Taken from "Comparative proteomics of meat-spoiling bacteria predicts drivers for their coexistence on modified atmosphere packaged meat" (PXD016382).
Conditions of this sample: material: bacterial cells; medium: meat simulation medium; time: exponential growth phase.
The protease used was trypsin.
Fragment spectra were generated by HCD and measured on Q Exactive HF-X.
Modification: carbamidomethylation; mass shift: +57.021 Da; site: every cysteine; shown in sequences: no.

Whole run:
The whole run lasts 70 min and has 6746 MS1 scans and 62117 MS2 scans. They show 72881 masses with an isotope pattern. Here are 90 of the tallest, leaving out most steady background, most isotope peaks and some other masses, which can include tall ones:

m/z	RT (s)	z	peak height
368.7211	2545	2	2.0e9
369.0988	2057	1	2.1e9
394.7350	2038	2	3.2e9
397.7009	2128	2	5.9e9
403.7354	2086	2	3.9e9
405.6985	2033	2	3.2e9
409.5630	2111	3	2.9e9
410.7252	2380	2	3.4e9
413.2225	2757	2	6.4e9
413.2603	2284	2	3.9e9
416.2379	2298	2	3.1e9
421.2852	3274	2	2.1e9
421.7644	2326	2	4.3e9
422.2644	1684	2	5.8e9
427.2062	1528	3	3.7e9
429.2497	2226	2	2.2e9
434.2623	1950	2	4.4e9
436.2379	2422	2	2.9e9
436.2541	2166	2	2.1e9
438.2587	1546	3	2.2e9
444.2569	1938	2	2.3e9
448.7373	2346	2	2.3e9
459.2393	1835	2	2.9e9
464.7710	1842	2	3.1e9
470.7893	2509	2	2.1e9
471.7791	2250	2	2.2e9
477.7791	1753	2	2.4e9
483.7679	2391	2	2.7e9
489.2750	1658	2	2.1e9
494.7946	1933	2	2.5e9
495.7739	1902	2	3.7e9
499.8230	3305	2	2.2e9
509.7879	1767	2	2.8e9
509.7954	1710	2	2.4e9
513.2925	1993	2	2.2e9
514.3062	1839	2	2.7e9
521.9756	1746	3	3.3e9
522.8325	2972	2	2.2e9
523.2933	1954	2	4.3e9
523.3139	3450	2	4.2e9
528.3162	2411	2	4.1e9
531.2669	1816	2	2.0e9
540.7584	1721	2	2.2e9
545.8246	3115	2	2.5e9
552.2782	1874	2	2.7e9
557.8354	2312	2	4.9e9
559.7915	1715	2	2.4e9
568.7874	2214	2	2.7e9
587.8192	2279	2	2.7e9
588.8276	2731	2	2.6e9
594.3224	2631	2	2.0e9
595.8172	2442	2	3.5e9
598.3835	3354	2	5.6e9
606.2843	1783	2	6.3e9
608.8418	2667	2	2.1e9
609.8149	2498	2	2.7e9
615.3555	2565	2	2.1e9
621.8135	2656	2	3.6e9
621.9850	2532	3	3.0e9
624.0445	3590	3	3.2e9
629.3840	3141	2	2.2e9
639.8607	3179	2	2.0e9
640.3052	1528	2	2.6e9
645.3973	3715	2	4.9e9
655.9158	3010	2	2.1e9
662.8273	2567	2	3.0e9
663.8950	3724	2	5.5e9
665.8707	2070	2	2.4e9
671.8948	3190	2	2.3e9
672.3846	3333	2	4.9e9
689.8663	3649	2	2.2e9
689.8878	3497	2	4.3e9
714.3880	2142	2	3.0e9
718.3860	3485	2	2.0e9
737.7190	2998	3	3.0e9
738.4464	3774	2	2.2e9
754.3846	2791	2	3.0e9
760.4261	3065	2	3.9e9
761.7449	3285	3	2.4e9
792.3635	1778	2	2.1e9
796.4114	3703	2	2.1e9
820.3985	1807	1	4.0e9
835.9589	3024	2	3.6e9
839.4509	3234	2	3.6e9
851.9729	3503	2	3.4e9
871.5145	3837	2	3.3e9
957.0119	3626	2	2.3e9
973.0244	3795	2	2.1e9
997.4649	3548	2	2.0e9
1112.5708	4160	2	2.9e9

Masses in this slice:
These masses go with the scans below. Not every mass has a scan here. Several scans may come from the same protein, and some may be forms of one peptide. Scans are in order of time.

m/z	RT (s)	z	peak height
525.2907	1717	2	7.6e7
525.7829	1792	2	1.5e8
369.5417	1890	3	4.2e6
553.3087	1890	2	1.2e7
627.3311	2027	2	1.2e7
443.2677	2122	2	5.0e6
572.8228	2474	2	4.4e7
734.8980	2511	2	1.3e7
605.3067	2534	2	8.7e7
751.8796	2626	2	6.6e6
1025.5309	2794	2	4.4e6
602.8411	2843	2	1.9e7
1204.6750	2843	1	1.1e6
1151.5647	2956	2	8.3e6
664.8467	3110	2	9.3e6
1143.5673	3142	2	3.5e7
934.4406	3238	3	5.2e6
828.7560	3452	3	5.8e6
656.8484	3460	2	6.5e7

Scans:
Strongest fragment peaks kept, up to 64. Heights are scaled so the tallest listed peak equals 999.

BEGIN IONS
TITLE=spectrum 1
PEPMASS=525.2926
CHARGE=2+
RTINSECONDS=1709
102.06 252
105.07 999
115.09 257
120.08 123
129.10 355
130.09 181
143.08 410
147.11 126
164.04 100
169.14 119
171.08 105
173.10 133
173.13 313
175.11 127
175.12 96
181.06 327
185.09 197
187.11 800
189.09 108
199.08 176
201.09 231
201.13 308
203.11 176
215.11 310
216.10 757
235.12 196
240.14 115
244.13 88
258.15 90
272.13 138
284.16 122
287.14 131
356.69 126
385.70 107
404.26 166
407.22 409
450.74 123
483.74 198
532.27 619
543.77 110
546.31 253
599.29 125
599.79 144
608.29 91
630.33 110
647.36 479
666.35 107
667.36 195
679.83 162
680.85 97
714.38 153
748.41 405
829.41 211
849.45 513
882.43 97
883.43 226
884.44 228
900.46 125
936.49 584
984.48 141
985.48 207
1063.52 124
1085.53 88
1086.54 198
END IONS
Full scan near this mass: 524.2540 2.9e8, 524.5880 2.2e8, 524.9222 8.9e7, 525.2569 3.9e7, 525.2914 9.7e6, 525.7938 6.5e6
Call: ISTTTSNGLR
Estimated confidence: probable
Runners-up: n/a
From: Cysteine desulfurase (CKN69_11450, A0A2R8A114)
Fragment ions: y1 +R 175.12, y5 546.31, y6 +T 647.36, y7 +T 748.41, y8 +T 849.45, y9 +S 936.49, b2 +IS 201.13, y6-17 630.33, b3-18 284.16, a2 173.13
Probable second peptide in the scan: SQAAETTSEFDKEK [z=3] - y1 147.11, b2 216.10, b3 287.14, y3 404.26, y5 666.35, y7 882.43

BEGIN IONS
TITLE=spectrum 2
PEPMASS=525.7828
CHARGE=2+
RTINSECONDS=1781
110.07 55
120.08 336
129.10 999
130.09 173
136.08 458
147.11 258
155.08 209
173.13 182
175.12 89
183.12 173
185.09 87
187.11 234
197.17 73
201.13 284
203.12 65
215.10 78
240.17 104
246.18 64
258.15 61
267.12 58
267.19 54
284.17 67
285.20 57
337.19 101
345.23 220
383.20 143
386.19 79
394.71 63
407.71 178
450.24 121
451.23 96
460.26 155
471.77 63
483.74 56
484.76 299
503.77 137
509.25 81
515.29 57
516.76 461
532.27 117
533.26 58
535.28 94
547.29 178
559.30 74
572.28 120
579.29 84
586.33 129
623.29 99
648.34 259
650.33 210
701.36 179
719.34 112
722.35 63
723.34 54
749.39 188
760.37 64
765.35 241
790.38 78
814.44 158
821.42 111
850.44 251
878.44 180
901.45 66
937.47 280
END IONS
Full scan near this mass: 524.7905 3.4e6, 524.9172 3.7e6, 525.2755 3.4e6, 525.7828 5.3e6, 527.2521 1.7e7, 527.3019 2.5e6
Against scan 1, the neutral mass is about 0.98 Da heavier. Shared peaks include that scan's b2. Moved by the same mass: that scan's y5 to 547.29, y6 to 648.34, y7 to 749.39, y8 to 850.44, y9 to 937.47.
Call: ISTTTSN[Deamidated]GLR
Estimated confidence: confident
Runners-up: n/a
From: Cysteine desulfurase (CKN69_11450, A0A2R8A114)
Fragment ions: y3 +GLR 345.23, y4 +N[Deamidated] 460.26, y5 +S 547.29, y6 +T 648.34, y7 +T 749.39, y8 +T 850.44, y9 +S 937.47, b2 +IS 201.13, b2-18 183.12, b3-18 284.17, a2 173.13

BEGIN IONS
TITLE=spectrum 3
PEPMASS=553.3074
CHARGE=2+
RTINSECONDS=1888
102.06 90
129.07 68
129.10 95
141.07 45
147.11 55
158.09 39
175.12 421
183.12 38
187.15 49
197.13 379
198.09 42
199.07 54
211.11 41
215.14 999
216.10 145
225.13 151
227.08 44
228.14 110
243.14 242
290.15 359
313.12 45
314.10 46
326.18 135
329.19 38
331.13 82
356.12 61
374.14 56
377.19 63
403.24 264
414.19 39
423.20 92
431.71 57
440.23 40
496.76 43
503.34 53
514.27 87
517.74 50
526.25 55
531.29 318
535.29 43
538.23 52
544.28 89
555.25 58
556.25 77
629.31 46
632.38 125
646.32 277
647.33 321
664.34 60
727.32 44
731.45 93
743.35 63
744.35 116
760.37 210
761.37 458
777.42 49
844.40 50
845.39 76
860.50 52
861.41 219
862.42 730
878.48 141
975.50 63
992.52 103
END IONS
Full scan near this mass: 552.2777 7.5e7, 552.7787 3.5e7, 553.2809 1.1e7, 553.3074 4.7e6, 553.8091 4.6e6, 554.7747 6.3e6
Call: INTLEEMKK
Estimated confidence: probable
Runners-up: n/a
From: Regulatory protein YycH-like domain-containing protein (CKN69_02785, A0A5F0N311)
Fragment ions: y1 +K 147.11, y5 664.34, y6 +L 777.42, y7 +T 878.48, y8 +N 992.52, y8^2 496.76, b2 +IN 228.14, b3 +T 329.19, y1-18 129.10, y8-17 975.50, b2-17 211.11, immonium E 102.06
Probable second peptide in the scan: ELTNDQLDR [z=2] - y1 175.12, b2 243.14, y2 290.15, y3 403.24, y4 531.29, y5 646.32, y6 760.37, y7 861.41

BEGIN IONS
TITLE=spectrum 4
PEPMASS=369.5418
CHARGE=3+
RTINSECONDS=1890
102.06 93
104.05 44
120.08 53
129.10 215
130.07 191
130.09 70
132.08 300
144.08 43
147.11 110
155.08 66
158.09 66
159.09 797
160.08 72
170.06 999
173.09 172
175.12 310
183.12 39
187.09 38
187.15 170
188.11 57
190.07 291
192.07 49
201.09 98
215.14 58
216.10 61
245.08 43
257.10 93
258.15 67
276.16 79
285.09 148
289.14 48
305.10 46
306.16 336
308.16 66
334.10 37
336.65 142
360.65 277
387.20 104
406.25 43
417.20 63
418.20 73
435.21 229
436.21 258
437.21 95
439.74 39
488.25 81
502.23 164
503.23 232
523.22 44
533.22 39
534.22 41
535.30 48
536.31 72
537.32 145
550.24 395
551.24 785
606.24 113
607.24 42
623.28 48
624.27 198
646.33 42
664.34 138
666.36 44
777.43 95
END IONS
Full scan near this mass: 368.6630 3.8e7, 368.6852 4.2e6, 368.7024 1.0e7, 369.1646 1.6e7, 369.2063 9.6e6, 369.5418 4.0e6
Call: INTLEEMKK picked at isotope +1
Estimated confidence: probable
Runners-up: n/a
From: Regulatory protein YycH-like domain-containing protein (CKN69_02785, A0A5F0N311)
Fragment ions: y1 +K 147.11, y3 +MK 406.25, y4 +E 535.30, y5 +E 664.34, y6 +L 777.43, y7^2 +T 439.74, y1-18 129.10, y1-17 130.09, y5-18 646.33, y8-17^2 488.25, immonium E 102.06, immonium M 104.05

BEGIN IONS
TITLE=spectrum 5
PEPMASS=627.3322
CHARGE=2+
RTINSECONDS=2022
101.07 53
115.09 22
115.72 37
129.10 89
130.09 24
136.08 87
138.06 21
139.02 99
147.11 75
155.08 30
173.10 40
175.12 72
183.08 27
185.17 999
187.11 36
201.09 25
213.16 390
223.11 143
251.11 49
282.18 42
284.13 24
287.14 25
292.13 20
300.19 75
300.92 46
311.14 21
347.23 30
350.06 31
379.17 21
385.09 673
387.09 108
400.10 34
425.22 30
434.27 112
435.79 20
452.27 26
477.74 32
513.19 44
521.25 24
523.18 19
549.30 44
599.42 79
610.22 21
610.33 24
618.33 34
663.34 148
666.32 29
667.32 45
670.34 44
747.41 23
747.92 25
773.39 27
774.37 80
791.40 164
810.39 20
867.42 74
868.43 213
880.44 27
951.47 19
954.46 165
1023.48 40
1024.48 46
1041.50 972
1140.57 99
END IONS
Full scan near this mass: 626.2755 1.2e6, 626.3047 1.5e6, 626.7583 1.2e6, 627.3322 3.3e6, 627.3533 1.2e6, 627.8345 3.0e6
Call: IVSYQNDSSLK
Estimated confidence: confident
Runners-up: n/a
From: Regulatory protein YycH-like domain-containing protein (CKN69_02785, A0A5F0N311)
Fragment ions: y1 +K 147.11, y3 +SL 347.23, y4 +S 434.27, y5 +D 549.30, y6 +N 663.34, y7 +Q 791.40, y8 +Y 954.46, y8^2 477.74, y9 +S 1041.50, y9^2 521.25, y10 +V 1140.57, b2 +IV 213.16, b3 +S 300.19, y1-18 129.10, y1-17 130.09, y7-18 773.39, y7-17 774.37, y9-18 1023.48, y9-17 1024.48, b3-18 282.18, a2 185.17, prec-18^2 618.33, int. VS 187.11, int. SY-28 223.11, int. SY 251.11, int. YQ 292.13, int. SYQ 379.17, immonium Q 101.07, immonium Y 136.08

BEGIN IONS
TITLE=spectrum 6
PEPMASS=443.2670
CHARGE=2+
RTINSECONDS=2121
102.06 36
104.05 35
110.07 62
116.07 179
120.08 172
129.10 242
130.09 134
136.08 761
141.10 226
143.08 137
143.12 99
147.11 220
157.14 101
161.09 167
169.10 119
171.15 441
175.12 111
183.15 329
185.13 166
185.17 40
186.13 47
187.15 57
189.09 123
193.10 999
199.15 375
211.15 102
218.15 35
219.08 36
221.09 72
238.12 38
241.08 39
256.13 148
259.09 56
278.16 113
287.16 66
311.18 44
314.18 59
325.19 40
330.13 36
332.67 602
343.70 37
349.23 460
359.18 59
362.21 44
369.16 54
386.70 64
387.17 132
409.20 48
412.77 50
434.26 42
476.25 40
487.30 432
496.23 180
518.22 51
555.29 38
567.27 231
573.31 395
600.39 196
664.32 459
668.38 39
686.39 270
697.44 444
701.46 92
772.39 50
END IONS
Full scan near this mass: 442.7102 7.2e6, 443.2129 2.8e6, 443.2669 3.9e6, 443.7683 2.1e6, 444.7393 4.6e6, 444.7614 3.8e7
Call: unidentified

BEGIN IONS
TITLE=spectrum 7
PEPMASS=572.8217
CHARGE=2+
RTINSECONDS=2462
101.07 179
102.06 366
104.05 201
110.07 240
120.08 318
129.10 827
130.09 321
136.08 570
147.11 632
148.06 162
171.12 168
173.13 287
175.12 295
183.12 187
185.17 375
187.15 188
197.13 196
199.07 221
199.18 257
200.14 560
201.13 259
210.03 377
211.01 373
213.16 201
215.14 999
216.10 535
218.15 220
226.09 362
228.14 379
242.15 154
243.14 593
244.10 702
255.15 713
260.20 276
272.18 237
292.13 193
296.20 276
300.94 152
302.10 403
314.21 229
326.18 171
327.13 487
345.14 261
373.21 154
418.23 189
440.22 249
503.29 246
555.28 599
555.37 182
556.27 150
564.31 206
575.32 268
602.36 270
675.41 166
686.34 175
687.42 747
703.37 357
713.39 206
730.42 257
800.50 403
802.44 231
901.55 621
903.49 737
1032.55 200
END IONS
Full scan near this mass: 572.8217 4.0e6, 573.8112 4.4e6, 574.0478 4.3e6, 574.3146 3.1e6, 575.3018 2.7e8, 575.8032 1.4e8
Call: NETLIGVEAAK
Estimated confidence: confident
Runners-up: n/a
From: Glycine cleavage system protein H (MX635_10105, A0AAW8RAQ2)
Fragment ions: y1 +K 147.11, y2 +A 218.15, y4 +EA 418.23, y7 +IGV 687.42, y8 +L 800.50, y9 +T 901.55, b2 +NE 244.10, b3 +T 345.14, y1-18 129.10, y1-17 130.09, y2-18 200.14, y2-17 201.13, b2-18 226.09, b3-18 327.13, b4-18 440.22, a2 216.10, prec-17^2 564.31, immonium E 102.06

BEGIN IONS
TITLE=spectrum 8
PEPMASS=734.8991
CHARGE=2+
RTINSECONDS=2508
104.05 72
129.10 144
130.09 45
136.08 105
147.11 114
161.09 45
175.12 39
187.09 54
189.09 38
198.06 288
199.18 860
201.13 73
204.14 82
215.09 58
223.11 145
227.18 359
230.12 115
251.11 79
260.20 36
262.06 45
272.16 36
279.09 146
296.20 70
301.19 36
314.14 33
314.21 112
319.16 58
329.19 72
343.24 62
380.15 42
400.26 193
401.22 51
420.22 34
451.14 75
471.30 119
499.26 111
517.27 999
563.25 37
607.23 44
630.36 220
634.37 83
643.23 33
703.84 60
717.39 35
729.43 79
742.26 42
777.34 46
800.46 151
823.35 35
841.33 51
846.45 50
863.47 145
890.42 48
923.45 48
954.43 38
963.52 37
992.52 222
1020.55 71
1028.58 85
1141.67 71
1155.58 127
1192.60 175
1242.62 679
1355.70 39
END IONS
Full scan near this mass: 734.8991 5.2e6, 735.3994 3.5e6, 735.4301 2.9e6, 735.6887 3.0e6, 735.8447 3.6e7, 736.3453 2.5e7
Call: IISYEQTYAGPVK
Estimated confidence: confident
Runners-up: n/a
From: Regulatory protein YycH-like domain-containing protein (CKN69_02785, A0A5F0N311)
Fragment ions: y1 +K 147.11, y3 +PV 343.24, y4 +G 400.26, y5 +A 471.30, y6 +Y 634.37, y8 +QT 863.47, y9 +E 992.52, y10 +Y 1155.58, y11 +S 1242.62, y12 +I 1355.70, b2 +II 227.18, b3 +S 314.21, y1-18 129.10, y1-17 130.09, y8-17 846.45, b3-18 296.20, a2 199.18, int. IS 201.13, int. SY-28 223.11, int. QT 230.12, int. SY 251.11, int. SYE 380.15, immonium Y 136.08
Probable second peptide in the scan: MM[Oxidation]GDGYAVIPTDGK [z=2] - y2 204.14, b2 279.09, y3 319.16, y4 420.22, b4 451.14, y5 517.27, y6 630.36, b7 742.26, y8 800.46, b8 841.33, y9 963.52, y10 1020.55, y12 1192.60

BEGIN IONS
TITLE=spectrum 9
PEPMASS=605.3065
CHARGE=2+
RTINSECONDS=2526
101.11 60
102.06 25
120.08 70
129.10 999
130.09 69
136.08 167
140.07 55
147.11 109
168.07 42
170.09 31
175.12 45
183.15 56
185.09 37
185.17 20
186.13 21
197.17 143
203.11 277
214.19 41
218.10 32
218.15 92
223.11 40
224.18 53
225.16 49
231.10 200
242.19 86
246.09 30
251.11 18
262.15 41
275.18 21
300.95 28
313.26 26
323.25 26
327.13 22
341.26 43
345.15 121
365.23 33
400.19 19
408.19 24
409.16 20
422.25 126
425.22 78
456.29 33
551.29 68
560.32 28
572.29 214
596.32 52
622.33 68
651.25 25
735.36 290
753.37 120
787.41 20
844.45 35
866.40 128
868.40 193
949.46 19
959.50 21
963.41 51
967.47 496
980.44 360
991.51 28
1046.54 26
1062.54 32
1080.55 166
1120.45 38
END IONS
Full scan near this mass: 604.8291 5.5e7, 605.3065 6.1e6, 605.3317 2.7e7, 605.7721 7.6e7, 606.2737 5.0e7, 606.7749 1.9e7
Call: YSDNGLWVQK
Estimated confidence: probable
Runners-up: n/a
From: Glycine cleavage system protein H (MX635_10105, A0AAW8RAQ2)
Fragment ions: y1 +K 147.11, y2 +Q 275.18, y4 +WV 560.32, y8 959.50, y9 +S 1046.54, b2 +YS 251.11, y1-18 129.10, y1-17 130.09, a2 223.11, immonium K 101.11, immonium Y 136.08
Probable second peptide in the scan: TENMYFYSR [z=2] - y1 175.12, b2 231.10, y2 262.15, b3 345.15, y3 425.22, y4 572.29, y5 735.36, y6 866.40, y7 980.44

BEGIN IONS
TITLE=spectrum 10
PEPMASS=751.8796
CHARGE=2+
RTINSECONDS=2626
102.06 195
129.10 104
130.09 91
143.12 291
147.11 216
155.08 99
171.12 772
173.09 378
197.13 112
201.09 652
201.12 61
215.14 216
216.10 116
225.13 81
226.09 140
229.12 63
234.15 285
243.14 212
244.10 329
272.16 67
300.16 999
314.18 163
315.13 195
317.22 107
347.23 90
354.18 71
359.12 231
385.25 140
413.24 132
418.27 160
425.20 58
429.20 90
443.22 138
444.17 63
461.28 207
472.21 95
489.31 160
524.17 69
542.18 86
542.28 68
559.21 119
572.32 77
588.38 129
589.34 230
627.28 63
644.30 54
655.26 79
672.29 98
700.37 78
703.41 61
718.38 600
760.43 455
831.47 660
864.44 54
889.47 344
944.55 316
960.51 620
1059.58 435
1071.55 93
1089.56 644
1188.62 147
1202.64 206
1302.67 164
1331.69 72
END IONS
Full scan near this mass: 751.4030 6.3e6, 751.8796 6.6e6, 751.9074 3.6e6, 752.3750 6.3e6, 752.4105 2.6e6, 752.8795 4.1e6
Call: AENEDLLEQNLSK
Estimated confidence: confident
Runners-up: n/a
From: Regulatory protein YycH-like domain-containing protein (CKN69_02785, A0A5F0N311)
Fragment ions: y1 +K 147.11, y2 +S 234.15, y3 +L 347.23, y4 +N 461.28, y5 +Q 589.34, y6 +E 718.38, y7 +L 831.47, y8 +L 944.55, y9 +D 1059.58, y10 +E 1188.62, y11 +N 1302.67, b2 +AE 201.09, b3 +N 315.13, b5 +ED 559.21, b6 +L 672.29, y1-18 129.10, y1-17 130.09, y6-18 700.37, b5-17 542.18, b6-17 655.26, a2 173.09, a6 644.30, int. NED 359.12, immonium E 102.06
Probable second peptide in the scan: VAEIEAEGDVATGIK [z=2] - b2 171.12, b3 300.16, y3 317.22, b4 413.24, y4 418.27, y5 489.31, y6 588.38, y7 703.41, y8 760.43, y9 889.47, y10 960.51, y11 1089.56, y12 1202.64, y13 1331.69

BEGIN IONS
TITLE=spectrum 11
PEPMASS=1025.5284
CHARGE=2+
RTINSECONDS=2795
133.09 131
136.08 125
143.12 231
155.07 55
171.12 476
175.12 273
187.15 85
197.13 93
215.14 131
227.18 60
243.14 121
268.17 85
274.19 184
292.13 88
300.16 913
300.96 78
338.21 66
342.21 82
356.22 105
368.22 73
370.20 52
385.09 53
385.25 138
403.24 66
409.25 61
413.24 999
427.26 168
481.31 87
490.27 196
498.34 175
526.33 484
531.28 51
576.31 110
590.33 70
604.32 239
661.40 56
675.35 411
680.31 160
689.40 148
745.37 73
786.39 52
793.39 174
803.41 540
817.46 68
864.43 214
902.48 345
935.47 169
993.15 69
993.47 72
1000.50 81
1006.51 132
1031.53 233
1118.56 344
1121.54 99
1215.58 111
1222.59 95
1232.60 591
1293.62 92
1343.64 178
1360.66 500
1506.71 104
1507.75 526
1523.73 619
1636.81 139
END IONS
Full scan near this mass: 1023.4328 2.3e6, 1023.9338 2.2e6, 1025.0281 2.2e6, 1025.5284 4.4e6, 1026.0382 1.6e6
Call: AVELLYQNSEVQANSEVR picked at isotope +1
Estimated confidence: confident
Runners-up: n/a
From: Regulatory protein YycH-like domain-containing protein (CKN69_02785, A0A5F0N311)
Fragment ions: y1 +R 175.12, y2 +V 274.19, y3 +E 403.24, y4 +S 490.27, y5 +N 604.32, y6 +A 675.35, y7 +Q 803.41, y8 +V 902.48, y9 +E 1031.53, y10 +S 1118.56, y11 +N 1232.60, y12 +Q 1360.66, y13 +Y 1523.73, y14 +L 1636.81, b2 +AV 171.12, b3 +E 300.16, b4 +L 413.24, b5 +L 526.33, b6 +Y 689.40, b7 +Q 817.46, y7-17 786.39, y11-17 1215.58, y12-17 1343.64, y13-17 1506.71, a2 143.12, a4 385.25, a5 498.34, int. EL-28 215.14, int. LL 227.18, int. EL 243.14, int. YQ 292.13, int. ELL-18 338.21, int. VEL 342.21, int. ELL 356.22, immonium Y 136.08

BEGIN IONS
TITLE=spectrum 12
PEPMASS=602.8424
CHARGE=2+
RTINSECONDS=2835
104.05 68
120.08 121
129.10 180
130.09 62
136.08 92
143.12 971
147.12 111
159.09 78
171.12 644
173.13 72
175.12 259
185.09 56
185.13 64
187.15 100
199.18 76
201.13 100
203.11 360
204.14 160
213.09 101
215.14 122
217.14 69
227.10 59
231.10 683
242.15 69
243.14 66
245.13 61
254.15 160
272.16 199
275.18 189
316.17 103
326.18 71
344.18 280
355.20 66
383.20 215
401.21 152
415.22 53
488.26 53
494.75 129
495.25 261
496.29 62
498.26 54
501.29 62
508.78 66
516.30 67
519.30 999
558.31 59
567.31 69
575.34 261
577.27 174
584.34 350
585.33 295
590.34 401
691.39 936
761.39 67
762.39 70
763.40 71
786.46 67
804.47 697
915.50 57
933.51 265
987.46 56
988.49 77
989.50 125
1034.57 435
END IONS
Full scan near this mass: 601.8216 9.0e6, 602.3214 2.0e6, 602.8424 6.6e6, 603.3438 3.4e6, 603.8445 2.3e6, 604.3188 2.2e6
Call: AVTELTAPFAGK
Estimated confidence: confident
Runners-up: n/a
From: Glycine cleavage system protein H (MX635_10105, A0AAW8RAQ2)
Fragment ions: y1 +K 147.12, y2 +G 204.14, y3 +A 275.18, y5 +PF 519.30, y6 +A 590.34, y7 +T 691.39, y8 +L 804.47, y9 +E 933.51, y10 +T 1034.57, b2 +AV 171.12, b3 +T 272.16, b4 +E 401.21, y1-18 129.10, y1-17 130.09, y8-18 786.46, y9-18 915.50, y10-18^2 508.78, b3-18 254.15, b4-18 383.20, b5-18 496.29, a2 143.12, int. VT-28 173.13, int. LT-28 187.15, int. VT 201.13, int. TE-28 203.11, int. TE-18 213.09, int. LT 215.14, int. PF-28 217.14, int. TE 231.10, int. EL 243.14, int. PF 245.13, int. APF 316.17, int. ELTA 415.22, immonium F 120.08

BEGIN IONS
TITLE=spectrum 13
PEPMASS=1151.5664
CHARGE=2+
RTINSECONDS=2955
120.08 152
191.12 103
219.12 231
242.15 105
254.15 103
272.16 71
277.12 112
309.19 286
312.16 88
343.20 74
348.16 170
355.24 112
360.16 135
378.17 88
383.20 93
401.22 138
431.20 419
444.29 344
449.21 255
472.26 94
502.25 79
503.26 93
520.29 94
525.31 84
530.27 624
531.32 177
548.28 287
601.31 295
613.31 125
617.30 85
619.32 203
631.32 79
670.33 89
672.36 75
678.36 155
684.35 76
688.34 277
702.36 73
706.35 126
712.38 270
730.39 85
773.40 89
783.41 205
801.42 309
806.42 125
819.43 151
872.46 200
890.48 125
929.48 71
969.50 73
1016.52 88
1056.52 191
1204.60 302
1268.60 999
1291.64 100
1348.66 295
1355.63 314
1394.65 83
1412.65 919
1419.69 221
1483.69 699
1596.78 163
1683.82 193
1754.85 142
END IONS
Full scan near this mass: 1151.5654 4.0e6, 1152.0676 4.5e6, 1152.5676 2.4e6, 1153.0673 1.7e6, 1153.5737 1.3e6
Call: AFETVASLAGSPDSYQM[Oxidation]SPTVK
Estimated confidence: confident
Runners-up: n/a
From: Cysteine desulfurase (CKN69_11450, A0A2R8A114)
Fragment ions: y4 444.29, y5 +S 531.32, y6 +M[Oxidation] 678.36, y7 +Q 806.42, y9 +SY 1056.52, y11 +PD 1268.60, y12 +S 1355.63, y13 +G 1412.65, y14 +A 1483.69, y15 +L 1596.78, y16 +S 1683.82, y17 +A 1754.85, b2 +AF 219.12, b3 +E 348.16, b4 +T 449.21, b5 +V 548.28, b6 +A 619.32, b7 +S 706.35, b8 +L 819.43, b9 +A 890.48, y11-64 1204.60, y12-64 1291.64, y13-64 1348.66, y13-18 1394.65, y14-64 1419.69, b4-18 431.20, b5-18 530.27, b6-18 601.31, b7-18 688.34, b8-18 801.42, b9-18 872.46, b10-18 929.48, b11-18 1016.52, a2 191.12, int. LAG 242.15, int. TVA-18 254.15, int. TVA 272.16, int. FE 277.12, int. ASLA 343.20, int. FET-18 360.16, int. FET 378.17, immonium F 120.08

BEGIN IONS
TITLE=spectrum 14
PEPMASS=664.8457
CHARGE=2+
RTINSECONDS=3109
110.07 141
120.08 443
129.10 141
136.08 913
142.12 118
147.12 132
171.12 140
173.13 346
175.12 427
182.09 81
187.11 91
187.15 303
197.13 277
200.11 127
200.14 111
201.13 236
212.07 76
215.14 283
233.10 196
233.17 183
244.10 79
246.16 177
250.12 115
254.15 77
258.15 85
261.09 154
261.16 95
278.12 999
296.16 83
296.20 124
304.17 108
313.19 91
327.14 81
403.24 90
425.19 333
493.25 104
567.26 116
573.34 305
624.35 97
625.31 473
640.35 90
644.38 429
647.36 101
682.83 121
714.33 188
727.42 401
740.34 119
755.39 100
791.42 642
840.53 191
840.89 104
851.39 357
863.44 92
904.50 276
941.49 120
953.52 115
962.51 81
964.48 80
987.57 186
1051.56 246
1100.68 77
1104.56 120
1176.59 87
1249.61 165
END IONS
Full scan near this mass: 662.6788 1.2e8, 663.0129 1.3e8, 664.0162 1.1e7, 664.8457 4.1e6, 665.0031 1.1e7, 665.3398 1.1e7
Call: YNFIM[Oxidation]AGLVER
Estimated confidence: confident
Runners-up: n/a
From: Cysteine desulfurase (CKN69_11450, A0A2R8A114)
Fragment ions: y1 +R 175.12, y2 +E 304.17, y3 +V 403.24, y5 +GL 573.34, y6 +A 644.38, y7 +M[Oxidation] 791.42, y8 +I 904.50, b2 +YN 278.12, b3 +F 425.19, y7-64 727.42, y9-64 987.57, b2-17 261.09, a2 250.12, int. GL 171.12, int. FI-28 233.17, int. FI 261.16, immonium F 120.08, immonium Y 136.08
Probable second peptide in the scan: ITVSLDDPTSIHFYNDR [z=3] - b2 215.14, y4 567.26, y5 714.33, y6 851.39, y7 964.48, y10 1249.61

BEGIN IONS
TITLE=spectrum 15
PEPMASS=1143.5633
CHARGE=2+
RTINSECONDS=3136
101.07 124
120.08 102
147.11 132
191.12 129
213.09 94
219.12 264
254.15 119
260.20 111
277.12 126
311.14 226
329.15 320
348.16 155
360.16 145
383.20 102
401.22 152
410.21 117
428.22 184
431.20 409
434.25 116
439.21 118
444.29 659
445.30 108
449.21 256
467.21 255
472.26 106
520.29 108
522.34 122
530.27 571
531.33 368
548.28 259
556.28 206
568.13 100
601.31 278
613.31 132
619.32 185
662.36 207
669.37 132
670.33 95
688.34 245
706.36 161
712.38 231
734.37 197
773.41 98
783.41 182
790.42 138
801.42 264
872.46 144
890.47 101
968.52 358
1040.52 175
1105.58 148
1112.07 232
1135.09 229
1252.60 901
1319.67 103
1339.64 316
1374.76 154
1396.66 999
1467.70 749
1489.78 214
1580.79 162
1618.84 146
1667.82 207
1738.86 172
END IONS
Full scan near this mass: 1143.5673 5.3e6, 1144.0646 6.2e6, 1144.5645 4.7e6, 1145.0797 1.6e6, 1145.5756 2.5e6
Relative to scan 13, this peptide measures about 16.01 Da lighter. The peaks in common include scan 13's b2, b3, b4, b5, b6, b7, b9 and y4. Shifted by that mass: scan 13's y6 to 662.36, y7 to 790.42, y9 to 1040.52, y11 to 1252.60, y12 to 1339.64.
Call: AFETVASLAGSPDSYQMSPTVK
Estimated confidence: confident
Runners-up: n/a
From: Cysteine desulfurase (CKN69_11450, A0A2R8A114)
Fragment ions: y1 +K 147.11, y4 +PTV 444.29, y6 +MS 662.36, y7 +Q 790.42, y9 +SY 1040.52, y11 +PD 1252.60, y12 +S 1339.64, y12^2 670.33, y13 +G 1396.66, y14 +A 1467.70, y15 +L 1580.79, y16 +S 1667.82, y17 +A 1738.86, b2 +AF 219.12, b3 +E 348.16, b4 +T 449.21, b5 +V 548.28, b6 +A 619.32, b7 +S 706.36, b9 +LA 890.47, b4-18 431.20, b5-18 530.27, b6-18 601.31, b7-18 688.34, b8-18 801.42, b9-18 872.46, a2 191.12, a5 520.29, int. PD 213.09, int. FE 277.12, immonium Q 101.07, immonium F 120.08
Probable second peptide in the scan: EAQVQIENGLVHPAYDYVLK [z=2] - y2 260.20, b3 329.15, b4 428.22, y4 522.34, b5 556.28, b6 669.37, y8 968.52, y9 1105.58, y12 1374.76

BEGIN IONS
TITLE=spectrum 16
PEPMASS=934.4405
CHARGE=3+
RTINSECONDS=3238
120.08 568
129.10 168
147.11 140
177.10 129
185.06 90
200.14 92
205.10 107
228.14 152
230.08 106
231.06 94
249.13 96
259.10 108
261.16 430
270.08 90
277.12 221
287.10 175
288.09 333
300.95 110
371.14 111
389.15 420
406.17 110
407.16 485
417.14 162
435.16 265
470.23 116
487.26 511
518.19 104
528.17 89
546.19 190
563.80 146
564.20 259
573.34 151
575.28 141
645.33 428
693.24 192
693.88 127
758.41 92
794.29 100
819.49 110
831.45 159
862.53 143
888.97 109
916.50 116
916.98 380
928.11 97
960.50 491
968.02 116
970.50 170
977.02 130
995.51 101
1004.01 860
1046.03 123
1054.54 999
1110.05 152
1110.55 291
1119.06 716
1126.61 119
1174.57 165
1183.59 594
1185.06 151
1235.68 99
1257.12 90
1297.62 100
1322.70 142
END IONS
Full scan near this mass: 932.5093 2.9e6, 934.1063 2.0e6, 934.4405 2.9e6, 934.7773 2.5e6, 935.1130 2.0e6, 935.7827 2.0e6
Call: DN[Deamidated]GFEETSSGNFQFIRPLDASPENK picked at isotope +1
Estimated confidence: probable
Runners-up: n/a
From: Cysteine desulfurase (CKN69_11450, A0A2R8A114)
Fragment ions: y1 +K 147.11, y2 +N 261.16, y4 +PE 487.26, y6 +AS 645.33, y9 +PLD 970.50, y10 +R 1126.61, y10^2 563.80, y12^2 +FI 693.88, y14^2 +FQ 831.45, y16^2 +GN 916.98, y17^2 +S 960.50, y18^2 +S 1004.01, y19^2 +T 1054.54, y20^2 +E 1119.06, y21^2 +E 1183.59, y22^2 +F 1257.12, b2 +DN[Deamidated] 231.06, b3 +G 288.09, b4 +F 435.16, b5 +E 564.20, b6 +E 693.24, b7 +T 794.29, y1-18 129.10, y4-17 470.23, y18-17^2 995.51, y19-17^2 1046.03, y20-18^2 1110.05, y20-17^2 1110.55, y21-18^2 1174.57, b3-18 270.08, b4-18 417.14, b5-18 546.19, a4 407.16, prec-18^3 928.11, int. GF-28 177.10, int. GF 205.10, int. FE-28 249.13, int. EE 259.10, int. FE 277.12, int. FEE 406.17, immonium F 120.08

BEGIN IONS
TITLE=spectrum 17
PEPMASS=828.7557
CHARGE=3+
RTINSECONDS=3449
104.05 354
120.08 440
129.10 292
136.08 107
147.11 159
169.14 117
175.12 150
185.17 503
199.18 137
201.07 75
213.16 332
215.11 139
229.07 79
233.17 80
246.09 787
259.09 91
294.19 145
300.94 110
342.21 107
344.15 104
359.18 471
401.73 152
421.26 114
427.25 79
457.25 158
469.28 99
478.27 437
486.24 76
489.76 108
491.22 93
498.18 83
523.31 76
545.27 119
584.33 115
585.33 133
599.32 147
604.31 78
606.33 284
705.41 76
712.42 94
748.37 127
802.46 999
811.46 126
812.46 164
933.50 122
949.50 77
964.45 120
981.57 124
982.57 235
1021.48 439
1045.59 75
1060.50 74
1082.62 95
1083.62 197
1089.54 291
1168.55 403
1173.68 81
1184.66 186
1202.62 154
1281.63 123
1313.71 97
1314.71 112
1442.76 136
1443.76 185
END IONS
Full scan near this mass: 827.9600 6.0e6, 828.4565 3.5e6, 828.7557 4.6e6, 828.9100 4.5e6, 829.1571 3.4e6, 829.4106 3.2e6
Call: VDEFIKNDQILFGSEYQYFK picked at isotope +1
Estimated confidence: confident
Runners-up: n/a
From: Regulatory protein YycH-like domain-containing protein (CKN69_02785, A0A5F0N311)
Fragment ions: y1 +K 147.11, y2 +F 294.19, y3 +Y 457.25, y5 +YQ 748.37, y7 +SE 964.45, y8 +G 1021.48, y9 +F 1168.55, y10 +L 1281.63, b2 +VD 215.11, b3 +E 344.15, b4 +F 491.22, b5 +I 604.31, b9 1089.54, b9^2 545.27, b10 +I 1202.62, y1-18 129.10, int. KNDQ 486.24, immonium F 120.08, immonium Y 136.08

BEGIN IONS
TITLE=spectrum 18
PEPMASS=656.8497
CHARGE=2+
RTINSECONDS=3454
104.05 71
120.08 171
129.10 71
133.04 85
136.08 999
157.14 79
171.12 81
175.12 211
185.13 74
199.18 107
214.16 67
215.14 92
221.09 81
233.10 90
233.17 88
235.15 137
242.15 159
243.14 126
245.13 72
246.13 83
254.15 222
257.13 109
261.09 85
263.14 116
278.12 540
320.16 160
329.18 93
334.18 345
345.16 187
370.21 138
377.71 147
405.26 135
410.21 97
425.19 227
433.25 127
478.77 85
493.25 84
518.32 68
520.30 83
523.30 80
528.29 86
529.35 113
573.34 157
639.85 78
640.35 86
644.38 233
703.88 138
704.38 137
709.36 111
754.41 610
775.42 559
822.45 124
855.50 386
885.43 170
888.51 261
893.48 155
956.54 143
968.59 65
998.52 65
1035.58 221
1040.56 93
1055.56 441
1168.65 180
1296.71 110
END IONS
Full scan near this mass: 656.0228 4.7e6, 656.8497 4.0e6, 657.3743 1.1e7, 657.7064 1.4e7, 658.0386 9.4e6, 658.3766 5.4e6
Relative to scan 14, this peptide measures about 15.99 Da lighter. The peaks in common include that scan's b2, b3, y1, y5 and y6. Moved by the same mass: scan 14's y7 to 775.42, y8 to 888.51.
Call: YNFIMAGLVER
Estimated confidence: confident
Runners-up: n/a
From: Cysteine desulfurase (CKN69_11450, A0A2R8A114)
Fragment ions: y1 +R 175.12, y5 573.34, y6 +A 644.38, y7 +M 775.42, y8 +I 888.51, y9 +F 1035.58, b2 +YN 278.12, b3 +F 425.19, b2-17 261.09, int. AGL 242.15, immonium M 104.05, immonium F 120.08, immonium Y 136.08
Probable second peptide in the scan: IGYVIQQIGLMPHMTIR [z=3] - b2 171.12, b3 334.18, b4 433.25, y4 520.30, y6 754.41, y9 1055.56, y10 1168.65, y11 1296.71

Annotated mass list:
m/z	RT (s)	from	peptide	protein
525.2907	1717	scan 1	ISTTTSNGLR	Cysteine desulfurase (A0A2R8A114)
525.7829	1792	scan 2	ISTTTSN[Deamidated]GLR	Cysteine desulfurase (A0A2R8A114)
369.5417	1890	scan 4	INTLEEMKK picked at isotope +1	Regulatory protein YycH-like domain-containing protein (A0A5F0N311)
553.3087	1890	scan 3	INTLEEMKK	Regulatory protein YycH-like domain-containing protein (A0A5F0N311)
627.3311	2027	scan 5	IVSYQNDSSLK	Regulatory protein YycH-like domain-containing protein (A0A5F0N311)
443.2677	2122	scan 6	not assigned	-
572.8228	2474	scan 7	NETLIGVEAAK	Glycine cleavage system protein H (A0AAW8RAQ2)
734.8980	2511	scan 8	IISYEQTYAGPVK	Regulatory protein YycH-like domain-containing protein (A0A5F0N311)
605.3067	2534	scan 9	YSDNGLWVQK	Glycine cleavage system protein H (A0AAW8RAQ2)
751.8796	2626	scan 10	AENEDLLEQNLSK	Regulatory protein YycH-like domain-containing protein (A0A5F0N311)
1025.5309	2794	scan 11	AVELLYQNSEVQANSEVR picked at isotope +1	Regulatory protein YycH-like domain-containing protein (A0A5F0N311)
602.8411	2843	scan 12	AVTELTAPFAGK	Glycine cleavage system protein H (A0AAW8RAQ2)
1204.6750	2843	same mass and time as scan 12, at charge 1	AVTELTAPFAGK	Glycine cleavage system protein H (A0AAW8RAQ2)
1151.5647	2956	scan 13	AFETVASLAGSPDSYQM[Oxidation]SPTVK	Cysteine desulfurase (A0A2R8A114)
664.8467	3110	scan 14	YNFIM[Oxidation]AGLVER	Cysteine desulfurase (A0A2R8A114)
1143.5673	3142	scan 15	AFETVASLAGSPDSYQMSPTVK	Cysteine desulfurase (A0A2R8A114)
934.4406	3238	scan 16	DN[Deamidated]GFEETSSGNFQFIRPLDASPENK picked at isotope +1	Cysteine desulfurase (A0A2R8A114)
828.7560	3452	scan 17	VDEFIKNDQILFGSEYQYFK picked at isotope +1	Regulatory protein YycH-like domain-containing protein (A0A5F0N311)
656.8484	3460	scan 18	YNFIMAGLVER	Cysteine desulfurase (A0A2R8A114)

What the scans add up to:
- Scans 1, 2, 13, 14, 15, 16 and 18: 4 peptides of Cysteine desulfurase (CKN69_11450, A0A2R8A114). These scans cover residues 2-23, 29-53, 71-80 and 97-107 of its 114 residues.
- Scans 3, 4, 5, 8, 10, 11 and 17: 6 peptides of Regulatory protein YycH-like domain-containing protein (CKN69_02785, A0A5F0N311). These scans cover residues 31-50, 71-83, 123-142, 178-190 and 204-221 of its 288 residues.
- Scans 7, 9 and 12: 3 peptides of Glycine cleavage system protein H (MX635_10105, A0AAW8RAQ2). These scans cover residues 5-14 and 49-71 of its 118 residues.